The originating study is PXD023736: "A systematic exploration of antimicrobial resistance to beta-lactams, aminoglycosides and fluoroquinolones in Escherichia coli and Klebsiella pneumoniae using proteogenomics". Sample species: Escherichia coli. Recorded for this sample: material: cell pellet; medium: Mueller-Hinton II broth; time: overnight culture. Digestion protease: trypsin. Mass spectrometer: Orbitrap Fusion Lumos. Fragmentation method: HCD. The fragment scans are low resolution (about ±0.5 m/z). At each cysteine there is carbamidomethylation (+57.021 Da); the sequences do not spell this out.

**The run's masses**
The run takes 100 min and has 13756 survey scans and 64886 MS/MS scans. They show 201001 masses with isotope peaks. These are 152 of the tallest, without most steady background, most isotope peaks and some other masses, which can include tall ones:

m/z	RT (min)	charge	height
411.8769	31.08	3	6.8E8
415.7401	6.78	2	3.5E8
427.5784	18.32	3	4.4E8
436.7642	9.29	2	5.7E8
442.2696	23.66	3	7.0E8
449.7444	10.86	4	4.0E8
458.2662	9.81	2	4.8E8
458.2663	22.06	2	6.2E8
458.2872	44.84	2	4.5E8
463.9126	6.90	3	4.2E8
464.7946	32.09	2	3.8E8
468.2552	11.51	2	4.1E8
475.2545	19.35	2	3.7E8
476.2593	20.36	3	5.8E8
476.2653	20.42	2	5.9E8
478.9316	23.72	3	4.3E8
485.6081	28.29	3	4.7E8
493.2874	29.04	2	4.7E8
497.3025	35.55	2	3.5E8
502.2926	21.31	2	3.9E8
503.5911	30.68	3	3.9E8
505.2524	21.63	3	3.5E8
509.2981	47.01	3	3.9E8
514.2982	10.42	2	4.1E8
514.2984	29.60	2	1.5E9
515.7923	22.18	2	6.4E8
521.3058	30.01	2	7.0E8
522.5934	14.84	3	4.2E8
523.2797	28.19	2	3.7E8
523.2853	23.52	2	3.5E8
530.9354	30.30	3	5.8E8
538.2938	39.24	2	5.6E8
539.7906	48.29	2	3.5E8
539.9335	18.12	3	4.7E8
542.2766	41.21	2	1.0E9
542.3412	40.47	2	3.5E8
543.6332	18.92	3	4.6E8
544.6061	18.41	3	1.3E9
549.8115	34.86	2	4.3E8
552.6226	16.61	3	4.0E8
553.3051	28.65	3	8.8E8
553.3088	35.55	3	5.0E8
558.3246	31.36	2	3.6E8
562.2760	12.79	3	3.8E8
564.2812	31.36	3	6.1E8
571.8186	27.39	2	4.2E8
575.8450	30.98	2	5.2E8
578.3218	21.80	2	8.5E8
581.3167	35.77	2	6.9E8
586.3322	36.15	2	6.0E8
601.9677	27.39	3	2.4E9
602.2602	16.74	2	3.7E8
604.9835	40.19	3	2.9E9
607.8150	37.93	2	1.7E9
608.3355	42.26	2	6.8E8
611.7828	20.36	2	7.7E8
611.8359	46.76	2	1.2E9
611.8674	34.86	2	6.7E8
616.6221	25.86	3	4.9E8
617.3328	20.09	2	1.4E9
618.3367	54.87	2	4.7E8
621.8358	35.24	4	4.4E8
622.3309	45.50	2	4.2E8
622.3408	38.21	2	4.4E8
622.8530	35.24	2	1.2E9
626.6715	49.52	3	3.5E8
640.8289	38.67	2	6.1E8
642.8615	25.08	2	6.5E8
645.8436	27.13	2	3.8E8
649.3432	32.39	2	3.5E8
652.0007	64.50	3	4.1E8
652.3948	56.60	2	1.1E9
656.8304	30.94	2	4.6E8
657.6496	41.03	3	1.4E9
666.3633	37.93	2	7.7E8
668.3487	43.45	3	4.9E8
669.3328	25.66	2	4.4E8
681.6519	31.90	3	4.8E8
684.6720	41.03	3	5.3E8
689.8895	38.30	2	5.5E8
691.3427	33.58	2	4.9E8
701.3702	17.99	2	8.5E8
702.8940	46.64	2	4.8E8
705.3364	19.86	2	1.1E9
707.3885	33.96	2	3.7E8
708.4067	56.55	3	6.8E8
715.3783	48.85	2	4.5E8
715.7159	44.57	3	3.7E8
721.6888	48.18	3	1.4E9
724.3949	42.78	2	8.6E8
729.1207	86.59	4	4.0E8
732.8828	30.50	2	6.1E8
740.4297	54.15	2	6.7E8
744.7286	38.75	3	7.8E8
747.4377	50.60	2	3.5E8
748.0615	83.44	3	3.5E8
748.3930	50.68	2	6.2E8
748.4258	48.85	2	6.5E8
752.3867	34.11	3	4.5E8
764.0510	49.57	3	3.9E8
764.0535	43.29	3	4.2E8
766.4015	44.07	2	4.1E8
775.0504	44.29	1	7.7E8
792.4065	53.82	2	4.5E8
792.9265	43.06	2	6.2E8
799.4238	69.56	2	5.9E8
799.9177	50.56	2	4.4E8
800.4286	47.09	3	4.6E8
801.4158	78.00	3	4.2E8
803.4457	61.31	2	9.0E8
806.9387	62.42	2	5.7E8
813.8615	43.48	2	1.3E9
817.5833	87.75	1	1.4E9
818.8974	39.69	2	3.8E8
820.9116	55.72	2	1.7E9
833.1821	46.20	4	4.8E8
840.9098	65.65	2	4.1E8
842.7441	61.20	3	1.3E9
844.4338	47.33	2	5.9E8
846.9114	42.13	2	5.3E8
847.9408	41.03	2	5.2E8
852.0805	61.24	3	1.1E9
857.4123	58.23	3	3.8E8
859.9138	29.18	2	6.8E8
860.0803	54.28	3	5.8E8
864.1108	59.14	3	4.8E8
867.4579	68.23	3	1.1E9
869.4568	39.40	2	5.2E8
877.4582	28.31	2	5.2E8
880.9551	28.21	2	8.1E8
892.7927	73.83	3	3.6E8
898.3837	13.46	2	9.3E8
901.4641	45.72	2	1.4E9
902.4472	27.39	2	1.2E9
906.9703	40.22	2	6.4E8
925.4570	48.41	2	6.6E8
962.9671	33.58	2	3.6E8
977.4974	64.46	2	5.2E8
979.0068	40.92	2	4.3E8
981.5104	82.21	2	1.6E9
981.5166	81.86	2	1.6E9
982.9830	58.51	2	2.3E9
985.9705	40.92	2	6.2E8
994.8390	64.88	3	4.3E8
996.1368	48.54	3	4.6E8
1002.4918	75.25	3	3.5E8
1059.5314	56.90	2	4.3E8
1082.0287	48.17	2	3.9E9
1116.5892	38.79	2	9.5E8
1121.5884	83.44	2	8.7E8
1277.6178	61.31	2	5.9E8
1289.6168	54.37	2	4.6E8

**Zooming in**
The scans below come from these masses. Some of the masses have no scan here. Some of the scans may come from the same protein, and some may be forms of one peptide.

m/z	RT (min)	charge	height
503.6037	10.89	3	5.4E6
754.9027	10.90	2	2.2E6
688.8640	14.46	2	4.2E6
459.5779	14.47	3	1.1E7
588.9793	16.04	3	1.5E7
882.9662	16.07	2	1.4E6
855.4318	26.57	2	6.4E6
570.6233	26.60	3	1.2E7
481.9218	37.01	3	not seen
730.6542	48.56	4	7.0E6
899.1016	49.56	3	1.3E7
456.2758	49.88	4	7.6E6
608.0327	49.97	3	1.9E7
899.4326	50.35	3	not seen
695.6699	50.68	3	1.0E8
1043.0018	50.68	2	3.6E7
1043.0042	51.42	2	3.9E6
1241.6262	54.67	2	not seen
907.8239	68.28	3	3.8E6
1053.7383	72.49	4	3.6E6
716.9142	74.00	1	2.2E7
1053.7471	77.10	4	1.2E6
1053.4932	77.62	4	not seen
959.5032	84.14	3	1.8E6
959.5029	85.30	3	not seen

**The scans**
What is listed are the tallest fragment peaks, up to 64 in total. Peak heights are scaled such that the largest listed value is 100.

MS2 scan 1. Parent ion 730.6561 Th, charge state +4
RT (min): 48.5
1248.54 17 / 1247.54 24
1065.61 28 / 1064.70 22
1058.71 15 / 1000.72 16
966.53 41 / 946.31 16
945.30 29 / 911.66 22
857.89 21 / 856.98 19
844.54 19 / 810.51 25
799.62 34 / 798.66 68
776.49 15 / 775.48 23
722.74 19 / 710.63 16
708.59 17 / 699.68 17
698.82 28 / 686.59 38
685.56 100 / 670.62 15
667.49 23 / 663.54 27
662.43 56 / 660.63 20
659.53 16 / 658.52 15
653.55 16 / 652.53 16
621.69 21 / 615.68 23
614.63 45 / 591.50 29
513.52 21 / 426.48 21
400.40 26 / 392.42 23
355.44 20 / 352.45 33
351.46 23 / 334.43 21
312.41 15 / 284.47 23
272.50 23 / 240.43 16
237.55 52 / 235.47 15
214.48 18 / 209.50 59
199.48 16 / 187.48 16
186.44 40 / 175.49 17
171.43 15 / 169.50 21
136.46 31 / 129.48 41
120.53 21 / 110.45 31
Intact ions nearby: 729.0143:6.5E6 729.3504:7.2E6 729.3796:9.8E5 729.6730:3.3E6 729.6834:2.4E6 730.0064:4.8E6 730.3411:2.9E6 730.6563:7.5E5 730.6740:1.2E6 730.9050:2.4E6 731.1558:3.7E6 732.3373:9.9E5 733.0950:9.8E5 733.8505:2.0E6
Peaks accounted for: y6 (685.56); y7 (798.66); a2 (209.50); b7 (662.43); y5 (614.63); y6 13C (686.59); y7 13C (799.62); b3 (352.45); y17^2 (945.30); b6 (591.50); b7 13C (663.54); y3 (400.40); y5 13C (615.68); y2 (272.50); b8 (775.48); y6-18 or y18-18^3 (667.49); y8 (911.66); y4 (513.52); b18^3 (621.69); y1 (175.49); y9 (1058.71); b13^2 (658.52); b19^3 (670.62); b8 13C (776.49)
Candidate peptides:
- HVDPAAAIQQGKVESSKDFLIATLKPR | 0.99
Source protein: Fumarate reductase iron-sulfur subunit (frdB, P0AC49)

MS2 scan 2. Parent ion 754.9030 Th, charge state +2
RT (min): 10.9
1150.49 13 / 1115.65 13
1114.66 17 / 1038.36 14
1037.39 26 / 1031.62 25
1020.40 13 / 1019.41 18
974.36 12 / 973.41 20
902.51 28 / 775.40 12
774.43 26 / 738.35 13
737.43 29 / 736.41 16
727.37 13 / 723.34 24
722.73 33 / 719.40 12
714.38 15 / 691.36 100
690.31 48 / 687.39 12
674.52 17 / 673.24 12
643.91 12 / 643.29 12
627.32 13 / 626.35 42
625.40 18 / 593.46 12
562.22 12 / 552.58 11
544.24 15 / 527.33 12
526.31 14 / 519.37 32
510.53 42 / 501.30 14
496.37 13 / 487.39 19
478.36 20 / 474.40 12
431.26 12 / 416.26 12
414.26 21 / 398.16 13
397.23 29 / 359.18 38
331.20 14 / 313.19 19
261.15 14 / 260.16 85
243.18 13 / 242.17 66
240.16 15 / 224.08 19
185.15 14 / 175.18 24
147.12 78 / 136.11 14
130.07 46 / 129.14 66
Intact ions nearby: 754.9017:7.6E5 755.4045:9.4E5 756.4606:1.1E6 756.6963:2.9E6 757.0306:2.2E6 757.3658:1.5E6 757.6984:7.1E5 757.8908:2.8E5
Peaks accounted for: y2 (260.16); y1 (147.12); y2-18 or b3-18 (242.17); y1-18 (129.14); y3 (359.18); b10^2 (519.37); y8 (902.51); b10 (1037.39); y7 (774.43); y9 (1031.62); b4-18 (313.19); b10-18 (1019.41); y11^2 or b12^2 (625.40); b10 13C (1038.36); b4 (331.20); b11 (1150.49); y6 (687.39); y13^2 (719.40); y7 13C (775.40)
Candidate peptides:
- ASTAM(ox)EKSNTIVLK | 0.99
Source protein: Large ribosomal subunit protein uL23 (rplW, P0ADZ2)

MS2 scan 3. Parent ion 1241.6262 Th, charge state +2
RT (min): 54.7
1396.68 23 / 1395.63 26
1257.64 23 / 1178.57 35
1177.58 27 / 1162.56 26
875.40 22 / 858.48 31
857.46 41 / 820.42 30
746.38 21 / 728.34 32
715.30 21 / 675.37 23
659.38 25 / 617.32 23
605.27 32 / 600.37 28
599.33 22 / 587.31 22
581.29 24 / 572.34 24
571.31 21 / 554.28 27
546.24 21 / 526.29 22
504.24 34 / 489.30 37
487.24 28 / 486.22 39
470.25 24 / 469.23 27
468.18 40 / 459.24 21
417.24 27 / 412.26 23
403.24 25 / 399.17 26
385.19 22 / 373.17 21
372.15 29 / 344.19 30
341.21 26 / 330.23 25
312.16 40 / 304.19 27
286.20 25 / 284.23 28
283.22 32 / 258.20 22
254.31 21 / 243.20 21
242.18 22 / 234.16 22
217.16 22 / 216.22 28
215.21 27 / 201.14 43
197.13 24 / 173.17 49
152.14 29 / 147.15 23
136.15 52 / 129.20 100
Peaks accounted for: y1-18 (129.20); a2 (173.17); b2 (201.14); b8-18 (857.46); b5-18 (486.22); b5 (504.24); y5 (605.27); b7-18 (728.34); y7 (820.42); y2-18 (216.22); y13 (1395.63); y3-17 (330.23); b4 (403.24); b6 (617.32); y1 (147.15); y13 13C (1396.68); y5-18 (587.31); y2 (234.16); b6-18 (599.33); b8 (875.40); b4-18 (385.19); b7 (746.38); y4-17 (459.24); y6-18 (715.30)
Candidate peptides:
- SLSDTLEEVLSSSGEKSKEELSK | 0.99
Source protein: Uncharacterized protein YqjD (yqjD, P64583)

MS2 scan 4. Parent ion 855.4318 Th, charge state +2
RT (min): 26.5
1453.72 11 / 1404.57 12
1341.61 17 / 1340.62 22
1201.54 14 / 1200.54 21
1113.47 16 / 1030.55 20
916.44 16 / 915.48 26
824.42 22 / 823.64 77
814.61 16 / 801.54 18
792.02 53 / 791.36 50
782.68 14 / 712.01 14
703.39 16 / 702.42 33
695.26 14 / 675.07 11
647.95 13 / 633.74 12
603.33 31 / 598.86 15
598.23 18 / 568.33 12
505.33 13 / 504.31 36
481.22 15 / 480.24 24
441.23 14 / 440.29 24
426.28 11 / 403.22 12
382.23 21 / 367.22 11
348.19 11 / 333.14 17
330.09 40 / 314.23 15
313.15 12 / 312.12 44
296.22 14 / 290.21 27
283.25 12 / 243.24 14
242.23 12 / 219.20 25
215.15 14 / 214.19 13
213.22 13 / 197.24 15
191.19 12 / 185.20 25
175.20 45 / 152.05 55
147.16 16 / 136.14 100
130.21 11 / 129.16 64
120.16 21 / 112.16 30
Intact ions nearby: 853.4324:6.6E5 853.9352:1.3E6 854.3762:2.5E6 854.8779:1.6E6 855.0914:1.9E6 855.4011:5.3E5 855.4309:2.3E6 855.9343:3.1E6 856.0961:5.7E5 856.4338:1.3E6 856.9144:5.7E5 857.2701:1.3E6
Peaks accounted for: y14^2 (791.36); y1 (175.20); y4 (504.31); y6 (702.42); y5 (603.33); y2 (290.21); y8 (915.48); y9 (1030.55); y7 (801.54); y8 13C (916.44); y6 13C (703.39); a2 (214.19); b2 (242.23); y3 (403.22)
Candidate peptides:
- KLGM(ox)SM(ox)DNVVVTLDR | 0.99
Source protein: Beta-ketoacyl-[acyl-carrier-protein] synthase III (fabH, P0A6R2)

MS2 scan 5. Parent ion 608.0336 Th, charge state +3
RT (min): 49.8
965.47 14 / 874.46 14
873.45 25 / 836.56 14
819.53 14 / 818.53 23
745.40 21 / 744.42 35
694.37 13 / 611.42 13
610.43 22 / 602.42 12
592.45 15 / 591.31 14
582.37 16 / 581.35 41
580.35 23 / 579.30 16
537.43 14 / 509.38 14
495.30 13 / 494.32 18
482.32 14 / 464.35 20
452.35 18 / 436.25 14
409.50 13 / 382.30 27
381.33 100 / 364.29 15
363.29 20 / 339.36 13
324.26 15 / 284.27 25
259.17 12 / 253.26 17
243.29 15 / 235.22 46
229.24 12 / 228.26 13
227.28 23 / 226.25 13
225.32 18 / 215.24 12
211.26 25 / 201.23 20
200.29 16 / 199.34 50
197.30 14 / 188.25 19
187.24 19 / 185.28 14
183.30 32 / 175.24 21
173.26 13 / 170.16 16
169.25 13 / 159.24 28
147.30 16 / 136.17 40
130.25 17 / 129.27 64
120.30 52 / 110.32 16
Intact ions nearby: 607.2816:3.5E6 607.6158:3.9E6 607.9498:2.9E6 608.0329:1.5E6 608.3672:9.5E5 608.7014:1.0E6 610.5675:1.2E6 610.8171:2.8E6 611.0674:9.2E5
Peaks accounted for: y3 (381.33); a2 (199.34); y5 (581.35); Imm-Y (136.17); y6 (744.42); y3 13C (382.30); y7 (873.45); y2 (284.27); b2 (227.28); y6 13C (745.40); y3-18 or y9^3 (363.29); y4 (494.32); b4 (452.35); y1 (147.30); y5 13C (582.37); y7 13C (874.46); a5 (537.43); b8 (836.56); prec-18^3 (602.42)
Candidate peptides:
- LIKPLLGTLEYSLPHK | 0.99
Source protein: Mannitol-1-phosphate 5-dehydrogenase (mtlD, Q8XDG9)

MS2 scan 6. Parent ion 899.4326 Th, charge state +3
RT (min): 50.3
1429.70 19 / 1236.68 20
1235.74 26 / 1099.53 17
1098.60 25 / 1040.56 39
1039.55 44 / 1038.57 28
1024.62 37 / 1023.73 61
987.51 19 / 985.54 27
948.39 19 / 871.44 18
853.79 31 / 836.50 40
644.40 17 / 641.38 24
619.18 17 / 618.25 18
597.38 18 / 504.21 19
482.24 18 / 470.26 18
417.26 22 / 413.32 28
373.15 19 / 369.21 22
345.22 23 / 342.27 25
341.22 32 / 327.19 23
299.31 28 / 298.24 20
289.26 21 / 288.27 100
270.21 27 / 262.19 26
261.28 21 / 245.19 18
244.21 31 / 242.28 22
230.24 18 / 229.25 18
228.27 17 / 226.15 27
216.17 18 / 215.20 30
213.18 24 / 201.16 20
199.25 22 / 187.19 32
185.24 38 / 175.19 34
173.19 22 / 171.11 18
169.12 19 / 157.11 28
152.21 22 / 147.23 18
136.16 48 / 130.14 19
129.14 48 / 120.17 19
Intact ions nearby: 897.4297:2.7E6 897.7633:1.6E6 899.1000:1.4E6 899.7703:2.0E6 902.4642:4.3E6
Peaks accounted for: y2 (288.27); y17^2 (1023.73); Imm-Y (136.16); y1 (175.19); y14^2 (853.79); y1-18 (157.11); b3-18 or y2-18 (270.21); y8 (985.54); y10 (1235.74); y9 (1098.60); y10 13C (1236.68); y12 (1429.70); y7 (871.44); y9 13C (1099.53); y5 (644.40)
Candidate peptides:
- ASENM(ox)TPQDYIGHHLNNLQLDLR picked at isotope +1 | 0.60
- ASEN(deam)M(ox)TPQDYIGHHLNNLQLDLR | 0.25
- other | 0.15
Source protein: ATP synthase subunit a (atpB, P0AB99)

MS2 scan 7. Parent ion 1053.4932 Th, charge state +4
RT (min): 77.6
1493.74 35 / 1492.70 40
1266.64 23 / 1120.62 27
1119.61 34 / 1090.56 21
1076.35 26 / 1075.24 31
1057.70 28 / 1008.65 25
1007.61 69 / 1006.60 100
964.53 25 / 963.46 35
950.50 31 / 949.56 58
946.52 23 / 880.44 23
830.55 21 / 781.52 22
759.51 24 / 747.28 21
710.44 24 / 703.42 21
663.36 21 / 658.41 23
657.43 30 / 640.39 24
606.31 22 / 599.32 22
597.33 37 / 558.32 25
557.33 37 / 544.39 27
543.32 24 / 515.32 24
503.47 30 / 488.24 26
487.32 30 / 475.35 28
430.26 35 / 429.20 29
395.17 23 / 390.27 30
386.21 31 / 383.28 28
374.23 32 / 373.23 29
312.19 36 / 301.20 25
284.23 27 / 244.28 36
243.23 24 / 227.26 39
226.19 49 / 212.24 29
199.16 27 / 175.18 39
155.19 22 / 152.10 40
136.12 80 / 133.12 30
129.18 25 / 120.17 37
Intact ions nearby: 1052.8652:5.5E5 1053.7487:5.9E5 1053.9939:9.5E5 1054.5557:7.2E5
Peaks accounted for: y10 (1006.60); Imm-Y (136.12); y10 13C (1007.61); y9 (949.56); y14 (1492.70); y1 (175.18); y5 (597.33); Imm-F (120.17); y2 (312.19); y14 13C (1493.74); y26^3 (963.46); y11 (1119.61); y9 13C (950.50); y20^2 (1075.24); b3 (429.20); y3 (383.28); y9^2 (475.35); y11 13C (1120.62); b2 (301.20); y6 (710.44); b7 (880.44); y12 (1266.64); y7 (781.52); b5 (663.36)
Candidate peptides:
- YHQFSGCINCGLCYAACPQFGLNPEFIGPAAITLAHR | 0.90
Source protein: Fumarate reductase iron-sulfur subunit (frdB, P0AC49)

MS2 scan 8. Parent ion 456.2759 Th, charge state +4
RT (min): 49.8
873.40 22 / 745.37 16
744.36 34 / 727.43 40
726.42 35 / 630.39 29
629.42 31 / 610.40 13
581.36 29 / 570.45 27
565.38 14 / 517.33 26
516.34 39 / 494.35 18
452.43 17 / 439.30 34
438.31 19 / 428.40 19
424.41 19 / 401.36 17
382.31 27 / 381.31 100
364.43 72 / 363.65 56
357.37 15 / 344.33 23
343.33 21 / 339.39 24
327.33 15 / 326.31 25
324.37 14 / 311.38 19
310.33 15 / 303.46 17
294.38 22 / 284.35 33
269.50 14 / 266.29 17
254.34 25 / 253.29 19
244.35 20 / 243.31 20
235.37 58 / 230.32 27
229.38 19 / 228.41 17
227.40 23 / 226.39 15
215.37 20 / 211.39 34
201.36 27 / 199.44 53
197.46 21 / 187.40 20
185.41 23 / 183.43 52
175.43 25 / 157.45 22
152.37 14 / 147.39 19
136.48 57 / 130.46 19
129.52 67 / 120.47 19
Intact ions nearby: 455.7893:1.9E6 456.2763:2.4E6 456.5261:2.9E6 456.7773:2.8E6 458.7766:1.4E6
The same neutral mass as scan 5, in a different charge state and at about the same time. Recurring here: that scan's b4, y2, y3, y4, y5, y6 and y7.
Peaks accounted for: y3 (381.31); y9^3 (363.65); y6 (744.36); y2 (284.35); y11^2 (629.42); y5 (581.36); y3 13C (382.31); y7 (873.40); y4 (494.35); b4 (452.43); y2-18 (266.29); y6 13C (745.37); b5 (565.38)
Candidate peptides:
- LIKPLLGTLEYSLPHK | 0.99
Source protein: Mannitol-1-phosphate 5-dehydrogenase (mtlD, Q8XDG9)

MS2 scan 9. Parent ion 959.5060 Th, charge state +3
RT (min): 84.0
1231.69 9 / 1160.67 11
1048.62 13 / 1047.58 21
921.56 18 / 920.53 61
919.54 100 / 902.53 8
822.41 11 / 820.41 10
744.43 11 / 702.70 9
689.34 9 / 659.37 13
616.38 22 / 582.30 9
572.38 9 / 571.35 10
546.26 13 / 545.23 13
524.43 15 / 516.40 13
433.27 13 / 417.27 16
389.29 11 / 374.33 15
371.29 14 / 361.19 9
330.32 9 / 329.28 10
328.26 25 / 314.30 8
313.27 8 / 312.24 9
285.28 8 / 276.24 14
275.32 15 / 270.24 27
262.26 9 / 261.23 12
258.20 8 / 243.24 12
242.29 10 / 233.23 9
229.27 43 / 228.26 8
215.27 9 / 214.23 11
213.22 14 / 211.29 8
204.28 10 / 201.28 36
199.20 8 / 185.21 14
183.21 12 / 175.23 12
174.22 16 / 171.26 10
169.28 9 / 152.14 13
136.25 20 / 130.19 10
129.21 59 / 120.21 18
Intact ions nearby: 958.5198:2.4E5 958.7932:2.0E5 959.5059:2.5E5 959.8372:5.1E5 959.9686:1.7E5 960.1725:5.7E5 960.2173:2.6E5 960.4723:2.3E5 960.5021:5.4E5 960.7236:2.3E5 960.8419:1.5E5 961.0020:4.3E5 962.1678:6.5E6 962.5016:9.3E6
Peaks accounted for: y8 (919.54); y8 13C (920.53); b2 (229.27); a2 (201.28); b3 (328.26); y11^2 (616.38); y9 (1047.58); Imm-F (120.21); y6 (659.37); y9 13C (1048.62); y4 (433.27); y7 (822.41); y10 (1160.67); b6 (689.34); y11 (1231.69)
Candidate peptides:
- DLVVDM(ox)THFIESLEAIKPYIIGNSR | 0.90
Source protein: Fumarate reductase iron-sulfur subunit (frdB, P0AC49)

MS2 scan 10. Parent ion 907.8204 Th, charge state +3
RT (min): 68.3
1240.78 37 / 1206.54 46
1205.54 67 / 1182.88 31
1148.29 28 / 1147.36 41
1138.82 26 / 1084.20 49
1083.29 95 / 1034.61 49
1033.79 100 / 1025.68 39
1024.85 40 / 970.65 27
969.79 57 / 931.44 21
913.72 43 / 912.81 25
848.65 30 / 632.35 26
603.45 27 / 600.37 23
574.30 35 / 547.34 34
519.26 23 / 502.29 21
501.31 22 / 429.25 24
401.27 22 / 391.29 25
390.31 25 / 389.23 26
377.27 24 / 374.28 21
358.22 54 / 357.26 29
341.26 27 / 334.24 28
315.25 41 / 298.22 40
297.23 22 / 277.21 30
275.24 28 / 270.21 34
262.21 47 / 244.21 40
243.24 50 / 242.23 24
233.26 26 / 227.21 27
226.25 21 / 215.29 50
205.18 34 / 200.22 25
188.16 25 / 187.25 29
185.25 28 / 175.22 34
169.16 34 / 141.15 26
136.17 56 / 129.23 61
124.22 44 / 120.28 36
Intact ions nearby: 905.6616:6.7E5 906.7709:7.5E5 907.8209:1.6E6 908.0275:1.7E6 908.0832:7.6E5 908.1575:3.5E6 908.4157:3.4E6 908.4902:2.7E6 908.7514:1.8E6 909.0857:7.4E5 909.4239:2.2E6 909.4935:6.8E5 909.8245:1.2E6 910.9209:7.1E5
Peaks accounted for: y17^2 (1033.79); y18^2 (1083.29); y16^2 (969.79); b3 (358.22); a2 or b4^2 (215.29); b2 (243.24); y19^2 (1147.36); y1 (175.22); y20^2 (1182.88); y14^2 (848.65); y3-17 (357.26); y15^2 (912.81); b4 (429.25); y5 (600.37); a4 (401.27); y3 (374.28)
Candidate peptides:
- LEDAQVQLENNRLEQELVLLAQR | 0.99
Source protein: Endoribonuclease YicC (yicC, P23839)

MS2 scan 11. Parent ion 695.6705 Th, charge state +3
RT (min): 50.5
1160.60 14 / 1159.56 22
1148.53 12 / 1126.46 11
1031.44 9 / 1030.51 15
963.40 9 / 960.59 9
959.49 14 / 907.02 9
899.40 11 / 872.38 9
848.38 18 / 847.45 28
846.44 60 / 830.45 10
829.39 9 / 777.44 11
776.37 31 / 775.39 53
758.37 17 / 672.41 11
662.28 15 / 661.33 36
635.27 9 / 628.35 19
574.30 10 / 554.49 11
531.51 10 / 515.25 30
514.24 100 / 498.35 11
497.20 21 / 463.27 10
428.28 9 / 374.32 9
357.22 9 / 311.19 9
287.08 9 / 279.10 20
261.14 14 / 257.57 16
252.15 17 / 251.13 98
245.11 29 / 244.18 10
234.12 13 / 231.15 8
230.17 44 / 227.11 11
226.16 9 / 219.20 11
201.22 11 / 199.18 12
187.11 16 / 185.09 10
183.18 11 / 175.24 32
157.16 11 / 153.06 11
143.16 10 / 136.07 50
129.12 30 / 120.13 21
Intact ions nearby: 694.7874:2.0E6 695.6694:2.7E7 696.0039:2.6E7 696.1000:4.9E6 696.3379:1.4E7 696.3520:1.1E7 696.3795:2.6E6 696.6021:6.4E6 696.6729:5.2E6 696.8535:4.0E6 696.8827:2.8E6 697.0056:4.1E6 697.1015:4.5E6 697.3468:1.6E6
Peaks accounted for: y4 (514.24); a2 (251.13); y7 (846.44); y6 (775.39); Imm-Y (136.07); y5 (661.33); y1 (175.24); y6 13C (776.37); y4 13C (515.25); y7 13C (847.45); y10 (1159.56); y4-17 (497.20); Imm-F (120.13); b2 (279.10); y6-17 or y13-18^2 (758.37); y5 13C (662.28); y9 (1030.51); b2-18 (261.14); y10 13C (1160.60); y8 (959.49); b10 (1126.46); y7-17 (829.39); y8 13C (960.59); y9 13C (1031.44); y2-17 (287.08)
Candidate peptides:
- DYTDGM(ox)KVEALANFPIER | 0.99
Source protein: Fumarate reductase iron-sulfur subunit (frdB, P0AC49)

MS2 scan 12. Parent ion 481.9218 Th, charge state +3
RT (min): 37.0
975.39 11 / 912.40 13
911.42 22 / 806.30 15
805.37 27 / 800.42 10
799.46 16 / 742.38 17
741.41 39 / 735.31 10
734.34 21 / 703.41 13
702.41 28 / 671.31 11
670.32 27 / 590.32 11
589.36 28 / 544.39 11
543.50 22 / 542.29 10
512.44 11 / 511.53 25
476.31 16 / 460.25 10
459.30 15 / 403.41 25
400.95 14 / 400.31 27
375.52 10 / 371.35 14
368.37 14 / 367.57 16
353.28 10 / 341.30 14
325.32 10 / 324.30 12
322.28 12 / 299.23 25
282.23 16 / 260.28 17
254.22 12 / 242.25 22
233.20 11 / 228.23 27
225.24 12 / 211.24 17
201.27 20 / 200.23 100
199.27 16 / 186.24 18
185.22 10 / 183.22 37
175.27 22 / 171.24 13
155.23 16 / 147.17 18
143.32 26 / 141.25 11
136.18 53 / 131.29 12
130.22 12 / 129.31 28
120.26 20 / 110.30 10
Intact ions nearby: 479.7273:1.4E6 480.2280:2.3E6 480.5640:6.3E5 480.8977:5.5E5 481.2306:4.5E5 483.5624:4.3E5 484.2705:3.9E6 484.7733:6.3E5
Peaks accounted for: a2 (200.23); b2 (228.23); y7 (805.37); y7^2 (403.41); y1 (175.27); y6 (734.34); Imm-F (120.26); y3 (459.30); y7 13C (806.30); b3 (341.30); y2 (322.28); y9 (975.39); Imm-H (110.30); y6 13C (735.31)
Candidate peptides:
- NLIQGIAGAM(ox)HFR | 0.99
Source protein: Mannitol-1-phosphate 5-dehydrogenase (mtlD, Q8XDG9)

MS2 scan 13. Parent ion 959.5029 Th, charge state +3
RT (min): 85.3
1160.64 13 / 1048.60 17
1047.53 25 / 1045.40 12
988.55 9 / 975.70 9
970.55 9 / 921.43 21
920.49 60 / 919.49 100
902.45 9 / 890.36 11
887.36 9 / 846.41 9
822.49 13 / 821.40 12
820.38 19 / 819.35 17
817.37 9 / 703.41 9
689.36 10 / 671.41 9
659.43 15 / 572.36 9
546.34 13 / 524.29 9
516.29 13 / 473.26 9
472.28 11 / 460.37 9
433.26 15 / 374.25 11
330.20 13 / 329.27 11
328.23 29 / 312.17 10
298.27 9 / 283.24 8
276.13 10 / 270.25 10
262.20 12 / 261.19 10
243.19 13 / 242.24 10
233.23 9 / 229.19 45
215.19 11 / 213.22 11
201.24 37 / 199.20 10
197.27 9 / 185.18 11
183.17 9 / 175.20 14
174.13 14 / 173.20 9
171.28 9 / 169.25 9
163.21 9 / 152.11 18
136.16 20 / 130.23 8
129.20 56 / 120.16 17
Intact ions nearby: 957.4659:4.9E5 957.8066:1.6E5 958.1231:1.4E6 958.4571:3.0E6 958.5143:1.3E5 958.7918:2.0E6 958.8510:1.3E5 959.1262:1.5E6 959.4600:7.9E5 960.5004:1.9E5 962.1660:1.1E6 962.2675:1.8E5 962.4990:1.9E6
The same precursor as scan 9. Recurring here: that scan's b3, b6, y4, y6, y7, y8, y9 and y10.
Peaks accounted for: y8 (919.49); y8 13C (920.49); b2 (229.19); a2 (201.24); b3 (328.23); y9 (1047.53); Imm-Y (136.16); Imm-F (120.16); y9 13C (1048.60); y4 (433.26); y6 (659.43); y1 (175.20); y7 (822.49); y10 (1160.64); y6^2 (330.20); y5 (546.34); y2 (262.20); b6 (689.36); y17^2 (975.70); y8^2 (460.37); y16^2 or y8-17 (902.45); b5-18 or y9^2 (524.29); b17-18^2 (970.55)
Candidate peptides:
- DLVVDM(ox)THFIESLEAIKPYIIGNSR | 0.99
Source protein: Fumarate reductase iron-sulfur subunit (frdB, P0AC49)

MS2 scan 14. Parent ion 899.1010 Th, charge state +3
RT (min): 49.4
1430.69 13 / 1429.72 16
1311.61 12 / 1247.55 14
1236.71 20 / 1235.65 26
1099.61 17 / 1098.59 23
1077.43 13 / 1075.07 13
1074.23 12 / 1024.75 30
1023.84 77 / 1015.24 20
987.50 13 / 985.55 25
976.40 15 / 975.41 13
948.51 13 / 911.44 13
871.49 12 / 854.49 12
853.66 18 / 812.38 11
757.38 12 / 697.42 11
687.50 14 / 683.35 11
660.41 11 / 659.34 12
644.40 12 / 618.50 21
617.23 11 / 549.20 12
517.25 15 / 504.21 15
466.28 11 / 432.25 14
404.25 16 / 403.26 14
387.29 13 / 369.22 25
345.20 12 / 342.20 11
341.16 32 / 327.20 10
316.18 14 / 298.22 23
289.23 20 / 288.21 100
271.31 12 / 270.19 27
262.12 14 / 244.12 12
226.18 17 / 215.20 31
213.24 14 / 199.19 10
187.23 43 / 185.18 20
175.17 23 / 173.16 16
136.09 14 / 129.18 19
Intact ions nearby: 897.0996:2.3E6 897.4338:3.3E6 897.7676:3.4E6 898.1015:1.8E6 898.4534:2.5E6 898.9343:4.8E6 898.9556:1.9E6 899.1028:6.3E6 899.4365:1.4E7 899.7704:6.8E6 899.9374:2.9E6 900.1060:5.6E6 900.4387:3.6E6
Peaks accounted for: y2 (288.21); y17^2 (1023.84); y2-18 or b3-18 (270.19); y10 (1235.65); y8 (985.55); y1 (175.17); y9 (1098.59); y10^2 (618.50); y10 13C (1236.71); y14^2 (853.66); y9 13C (1099.61); y12 (1429.72); Imm-Y (136.09); y3 (403.26); y12 13C (1430.69); y15^2 (911.44); y18^2 (1074.23); y5 (644.40); b5 (549.20); y7 (871.49); y6 (757.38)
Candidate peptides:
- ASENM(ox)TPQDYIGHHLNNLQLDLR | 0.99
Source protein: ATP synthase subunit a (atpB, P0AB99)

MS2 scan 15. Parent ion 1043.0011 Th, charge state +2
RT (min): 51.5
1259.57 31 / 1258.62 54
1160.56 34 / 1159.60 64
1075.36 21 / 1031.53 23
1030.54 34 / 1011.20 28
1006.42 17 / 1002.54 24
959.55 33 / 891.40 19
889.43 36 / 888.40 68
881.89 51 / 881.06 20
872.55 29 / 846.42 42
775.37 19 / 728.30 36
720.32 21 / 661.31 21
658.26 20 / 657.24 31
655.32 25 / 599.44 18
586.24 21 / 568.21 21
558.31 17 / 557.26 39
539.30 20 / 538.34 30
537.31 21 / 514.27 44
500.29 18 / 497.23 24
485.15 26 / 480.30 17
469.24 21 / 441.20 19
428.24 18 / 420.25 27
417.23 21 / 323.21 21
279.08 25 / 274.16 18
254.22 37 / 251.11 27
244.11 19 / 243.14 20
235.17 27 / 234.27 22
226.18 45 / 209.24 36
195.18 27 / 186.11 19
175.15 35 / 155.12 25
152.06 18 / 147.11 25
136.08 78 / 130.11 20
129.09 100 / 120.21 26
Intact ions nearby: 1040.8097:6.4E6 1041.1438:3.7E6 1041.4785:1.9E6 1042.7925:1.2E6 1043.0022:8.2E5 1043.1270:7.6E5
The same neutral mass as scan 11, in a different charge state. Shared peaks include scan 11's y1, y4, y5, y6, y7, y8, y9 and y10.
Peaks accounted for: Imm-Y (136.08); y10 (1159.60); y11 (1258.62); y4 (514.27); y7 (846.42); y1 (175.15); y9 (1030.54); y10 13C (1160.56); y8 (959.55); y11 13C (1259.57); a2 (251.11); b2 (279.08); y4-17 (497.23); y9 13C (1031.53); y3 (417.23); y5 (661.31); b16^2 (891.40); y6 (775.37)
Candidate peptides:
- DYTDGM(ox)KVEALANFPIER | 0.99
Source protein: Fumarate reductase iron-sulfur subunit (frdB, P0AC49)

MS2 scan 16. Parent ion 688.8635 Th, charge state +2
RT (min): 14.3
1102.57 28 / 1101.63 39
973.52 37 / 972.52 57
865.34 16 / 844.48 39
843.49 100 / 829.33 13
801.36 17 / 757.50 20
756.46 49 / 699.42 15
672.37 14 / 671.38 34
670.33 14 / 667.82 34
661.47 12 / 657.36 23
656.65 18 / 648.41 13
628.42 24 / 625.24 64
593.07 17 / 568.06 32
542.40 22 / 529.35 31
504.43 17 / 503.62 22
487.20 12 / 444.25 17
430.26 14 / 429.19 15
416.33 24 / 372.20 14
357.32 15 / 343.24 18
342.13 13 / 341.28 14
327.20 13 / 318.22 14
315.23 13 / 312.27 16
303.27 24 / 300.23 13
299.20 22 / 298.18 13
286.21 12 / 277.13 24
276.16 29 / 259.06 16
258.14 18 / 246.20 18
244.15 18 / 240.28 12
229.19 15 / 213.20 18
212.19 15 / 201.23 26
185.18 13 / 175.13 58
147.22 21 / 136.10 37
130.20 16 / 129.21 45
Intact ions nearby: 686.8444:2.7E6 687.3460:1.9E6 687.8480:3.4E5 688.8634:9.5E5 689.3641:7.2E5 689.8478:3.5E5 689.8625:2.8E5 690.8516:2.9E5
Peaks accounted for: y8 (843.49); y11^2 (625.24); y1 (175.13); y9 (972.52); y7 (756.46); b2 (129.21); y10 (1101.63); y8 13C (844.48); y9 13C (973.52); y4 (529.35); b3 (276.16); y10 13C (1102.57); y3 (416.33); y2 (303.27); y5 (628.42); y7 13C (757.50); b3-18 (258.14); y6 (699.42); y2-17 (286.21)
Candidate peptides:
- GAM(ox)EESGAVLIKR | 0.99
Source protein: Mannitol-1-phosphate 5-dehydrogenase (mtlD, Q8XDG9)

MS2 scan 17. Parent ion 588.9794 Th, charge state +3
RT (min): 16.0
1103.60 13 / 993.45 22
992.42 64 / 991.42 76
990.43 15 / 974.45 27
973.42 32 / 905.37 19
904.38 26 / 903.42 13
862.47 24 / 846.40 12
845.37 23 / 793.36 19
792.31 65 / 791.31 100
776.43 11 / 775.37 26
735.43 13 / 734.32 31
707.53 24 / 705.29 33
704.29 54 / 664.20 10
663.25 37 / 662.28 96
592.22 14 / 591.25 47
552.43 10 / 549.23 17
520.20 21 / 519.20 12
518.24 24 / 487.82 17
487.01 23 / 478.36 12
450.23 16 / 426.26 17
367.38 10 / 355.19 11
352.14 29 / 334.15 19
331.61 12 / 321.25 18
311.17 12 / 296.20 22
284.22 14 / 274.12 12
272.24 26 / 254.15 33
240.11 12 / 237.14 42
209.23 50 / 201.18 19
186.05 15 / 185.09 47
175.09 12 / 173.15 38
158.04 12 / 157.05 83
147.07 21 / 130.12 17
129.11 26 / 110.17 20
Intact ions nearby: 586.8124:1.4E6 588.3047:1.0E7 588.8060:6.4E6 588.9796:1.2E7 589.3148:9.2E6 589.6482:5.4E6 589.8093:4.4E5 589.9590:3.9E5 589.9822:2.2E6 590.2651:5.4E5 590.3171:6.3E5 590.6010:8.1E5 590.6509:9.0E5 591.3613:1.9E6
Relative to scan 1, this peptide measures about 1154.68 Da lighter. Shared peaks include scan 1's b3, b6, b7 and b8.
Peaks accounted for: b7 (662.28); a2 (209.23); b6 (591.25); b2 (237.14); b7 13C (663.25); y7 (734.32); b3 (352.14); b8 (775.37); y1-18 (129.11); y14^2 (707.53); y8 (862.47); y8-17 (845.37); b6^2 (296.20); y1 (147.07); b5 (520.20); b3-18 (334.15); y3 (321.25); y5 (549.23); y4 (450.23); y9 (990.43); b6 13C (592.22); y10 (1103.60); b9 (903.42); y7 13C (735.43); b7^2 (331.61); y8-17 13C (846.40); b8 13C (776.43); y10^2 (552.43)
Candidate peptides:
- HVDPAAAIQQGKVESSK | 0.99
Source protein: Fumarate reductase iron-sulfur subunit (frdB, P0AC49)

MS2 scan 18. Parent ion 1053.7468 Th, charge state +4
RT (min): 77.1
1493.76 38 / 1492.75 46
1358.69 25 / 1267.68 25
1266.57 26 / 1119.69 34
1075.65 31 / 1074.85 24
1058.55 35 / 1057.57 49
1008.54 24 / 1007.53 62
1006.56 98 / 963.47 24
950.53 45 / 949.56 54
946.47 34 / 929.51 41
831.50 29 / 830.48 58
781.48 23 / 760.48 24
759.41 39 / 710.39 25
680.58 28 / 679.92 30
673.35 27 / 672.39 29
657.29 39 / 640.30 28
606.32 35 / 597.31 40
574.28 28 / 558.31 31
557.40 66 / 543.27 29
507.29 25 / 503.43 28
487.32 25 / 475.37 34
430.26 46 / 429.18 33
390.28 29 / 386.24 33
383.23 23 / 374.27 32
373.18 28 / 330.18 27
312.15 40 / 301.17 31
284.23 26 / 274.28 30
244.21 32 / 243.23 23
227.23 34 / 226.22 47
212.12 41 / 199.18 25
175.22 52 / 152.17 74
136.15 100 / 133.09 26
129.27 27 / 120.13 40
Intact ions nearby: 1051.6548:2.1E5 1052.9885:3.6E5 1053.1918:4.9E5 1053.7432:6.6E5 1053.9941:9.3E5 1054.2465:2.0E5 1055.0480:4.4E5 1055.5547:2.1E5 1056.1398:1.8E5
Peaks accounted for: Imm-Y (136.15); y10 (1006.56); y10 13C (1007.53); y9 (949.56); y1 (175.22); y14 (1492.75); y2 (312.15); y5 (597.31); Imm-F (120.13); y14 13C (1493.76); y9^2 (475.37); y11 (1119.69); b3 (429.18); b2 (301.17); y12 (1266.57); y6 (710.39); y12 13C (1267.68); y26^3 (963.47); y20^2 (1074.85); y3 (383.23); y7 (781.48)
Candidate peptides:
- YHQFSGCINCGLCYAACPQFGLNPEFIGPAAITLAHR picked at isotope +1 | 0.60
- YHQFSGCINCGLCYAACPQFGLN(deam)PEFIGPAAITLAHR | 0.20
- other | 0.20
Source protein: Fumarate reductase iron-sulfur subunit (frdB, P0AC49), if the peptide is right

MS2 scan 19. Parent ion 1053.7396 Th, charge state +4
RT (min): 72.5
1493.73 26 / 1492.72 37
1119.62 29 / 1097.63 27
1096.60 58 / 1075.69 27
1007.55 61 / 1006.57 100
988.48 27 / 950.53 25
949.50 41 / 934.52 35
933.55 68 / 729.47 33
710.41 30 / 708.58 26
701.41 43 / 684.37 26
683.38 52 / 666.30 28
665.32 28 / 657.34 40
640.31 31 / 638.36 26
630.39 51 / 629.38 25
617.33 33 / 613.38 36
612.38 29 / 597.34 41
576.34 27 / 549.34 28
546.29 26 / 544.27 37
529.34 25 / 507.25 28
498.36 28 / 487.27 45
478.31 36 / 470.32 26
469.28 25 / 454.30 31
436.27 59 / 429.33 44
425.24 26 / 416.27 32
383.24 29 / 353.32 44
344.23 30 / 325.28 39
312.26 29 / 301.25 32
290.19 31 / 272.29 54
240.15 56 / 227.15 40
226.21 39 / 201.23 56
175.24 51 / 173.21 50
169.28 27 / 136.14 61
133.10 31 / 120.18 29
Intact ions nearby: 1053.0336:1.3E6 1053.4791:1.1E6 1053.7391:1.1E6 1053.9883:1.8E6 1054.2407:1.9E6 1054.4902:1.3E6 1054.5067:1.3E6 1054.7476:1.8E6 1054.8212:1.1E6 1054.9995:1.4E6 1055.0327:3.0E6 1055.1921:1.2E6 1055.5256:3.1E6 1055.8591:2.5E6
Against scan 7, the neutral mass is about 0.99 Da heavier. Recurring here: that scan's y3, y5, y6, y9, y10, y11, y14 and y20^2.
Peaks accounted for: y10 (1006.57); y10 13C (1007.55); Imm-Y (136.14); y1 (175.24); b3 (429.33); y5 (597.34); y9 (949.50); y14 (1492.72); y4-18 (478.31); b2 (301.25); y6 (710.41); y2 (312.26); y3 (383.24); Imm-F (120.18); y11 (1119.62); y20^2 (1075.69); y10-18 (988.48); b4 (576.34); y14 13C (1493.73); y9 13C (950.53)
Candidate peptides:
- YHQFSGCINCGLCYAACPQFGLN(deam)PEFIGPAAITLAHR | 0.50
- YHQFSGCINCGLCYAACPQ(deam)FGLNPEFIGPAAITLAHR | 0.20
- YHQFSGCIN(deam)CGLCYAACPQFGLNPEFIGPAAITLAHR | 0.10
- YHQFSGCINCGLCYAACPQFGLNPEFIGPAAITLAHR picked at isotope +1 | 0.05
- other | 0.15
Source protein: Fumarate reductase iron-sulfur subunit (frdB, P0AC49), if the peptide is right

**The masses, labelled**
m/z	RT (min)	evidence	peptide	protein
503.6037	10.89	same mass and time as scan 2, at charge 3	ASTAM(ox)EKSNTIVLK	rplW
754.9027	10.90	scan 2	ASTAM(ox)EKSNTIVLK	rplW
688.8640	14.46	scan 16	GAM(ox)EESGAVLIKR	mtlD
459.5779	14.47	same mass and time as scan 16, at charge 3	GAM(ox)EESGAVLIKR	mtlD
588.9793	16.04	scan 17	HVDPAAAIQQGKVESSK	frdB
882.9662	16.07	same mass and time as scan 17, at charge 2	HVDPAAAIQQGKVESSK	frdB
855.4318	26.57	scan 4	KLGM(ox)SM(ox)DNVVVTLDR	fabH
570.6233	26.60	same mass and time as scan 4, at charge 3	KLGM(ox)SM(ox)DNVVVTLDR	fabH
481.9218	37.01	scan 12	NLIQGIAGAM(ox)HFR	mtlD
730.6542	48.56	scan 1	HVDPAAAIQQGKVESSKDFLIATLKPR	frdB
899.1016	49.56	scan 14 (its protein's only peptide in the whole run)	ASENM(ox)TPQDYIGHHLNNLQLDLR	atpB (rests on one peptide)
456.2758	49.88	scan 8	LIKPLLGTLEYSLPHK	mtlD
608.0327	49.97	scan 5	LIKPLLGTLEYSLPHK	mtlD
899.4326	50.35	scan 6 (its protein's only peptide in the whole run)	ASENM(ox)TPQDYIGHHLNNLQLDLR picked at isotope +1 (uncertain)	atpB (rests on one peptide)
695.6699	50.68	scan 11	DYTDGM(ox)KVEALANFPIER	frdB
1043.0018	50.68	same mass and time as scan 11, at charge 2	DYTDGM(ox)KVEALANFPIER	frdB
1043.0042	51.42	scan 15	DYTDGM(ox)KVEALANFPIER	frdB
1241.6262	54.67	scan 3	SLSDTLEEVLSSSGEKSKEELSK	yqjD
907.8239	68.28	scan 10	LEDAQVQLENNRLEQELVLLAQR	yicC
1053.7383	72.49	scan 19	YHQFSGCINCGLCYAACPQFGLN(deam)PEFIGPAAITLAHR (uncertain)	frdB, if the peptide is right
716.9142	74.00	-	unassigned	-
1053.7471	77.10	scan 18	YHQFSGCINCGLCYAACPQFGLNPEFIGPAAITLAHR picked at isotope +1 (uncertain)	frdB, if the peptide is right
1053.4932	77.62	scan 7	YHQFSGCINCGLCYAACPQFGLNPEFIGPAAITLAHR	frdB
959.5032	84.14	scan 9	DLVVDM(ox)THFIESLEAIKPYIIGNSR	frdB
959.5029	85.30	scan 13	DLVVDM(ox)THFIESLEAIKPYIIGNSR	frdB

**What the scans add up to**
- Scans 1, 7, 9, 11, 13, 15 and 17: 5 peptides of Fumarate reductase iron-sulfur subunit (frdB, P0AC49). These scans cover residues 84-126, 143-179 and 218-244 of its 244 residues. Scans 18 and 19 may belong here too.
- Scans 5, 8, 12 and 16: 3 peptides of Mannitol-1-phosphate 5-dehydrogenase (mtlD, Q8XDG9). These scans cover residues 250-262 and 307-335 of its 382 residues.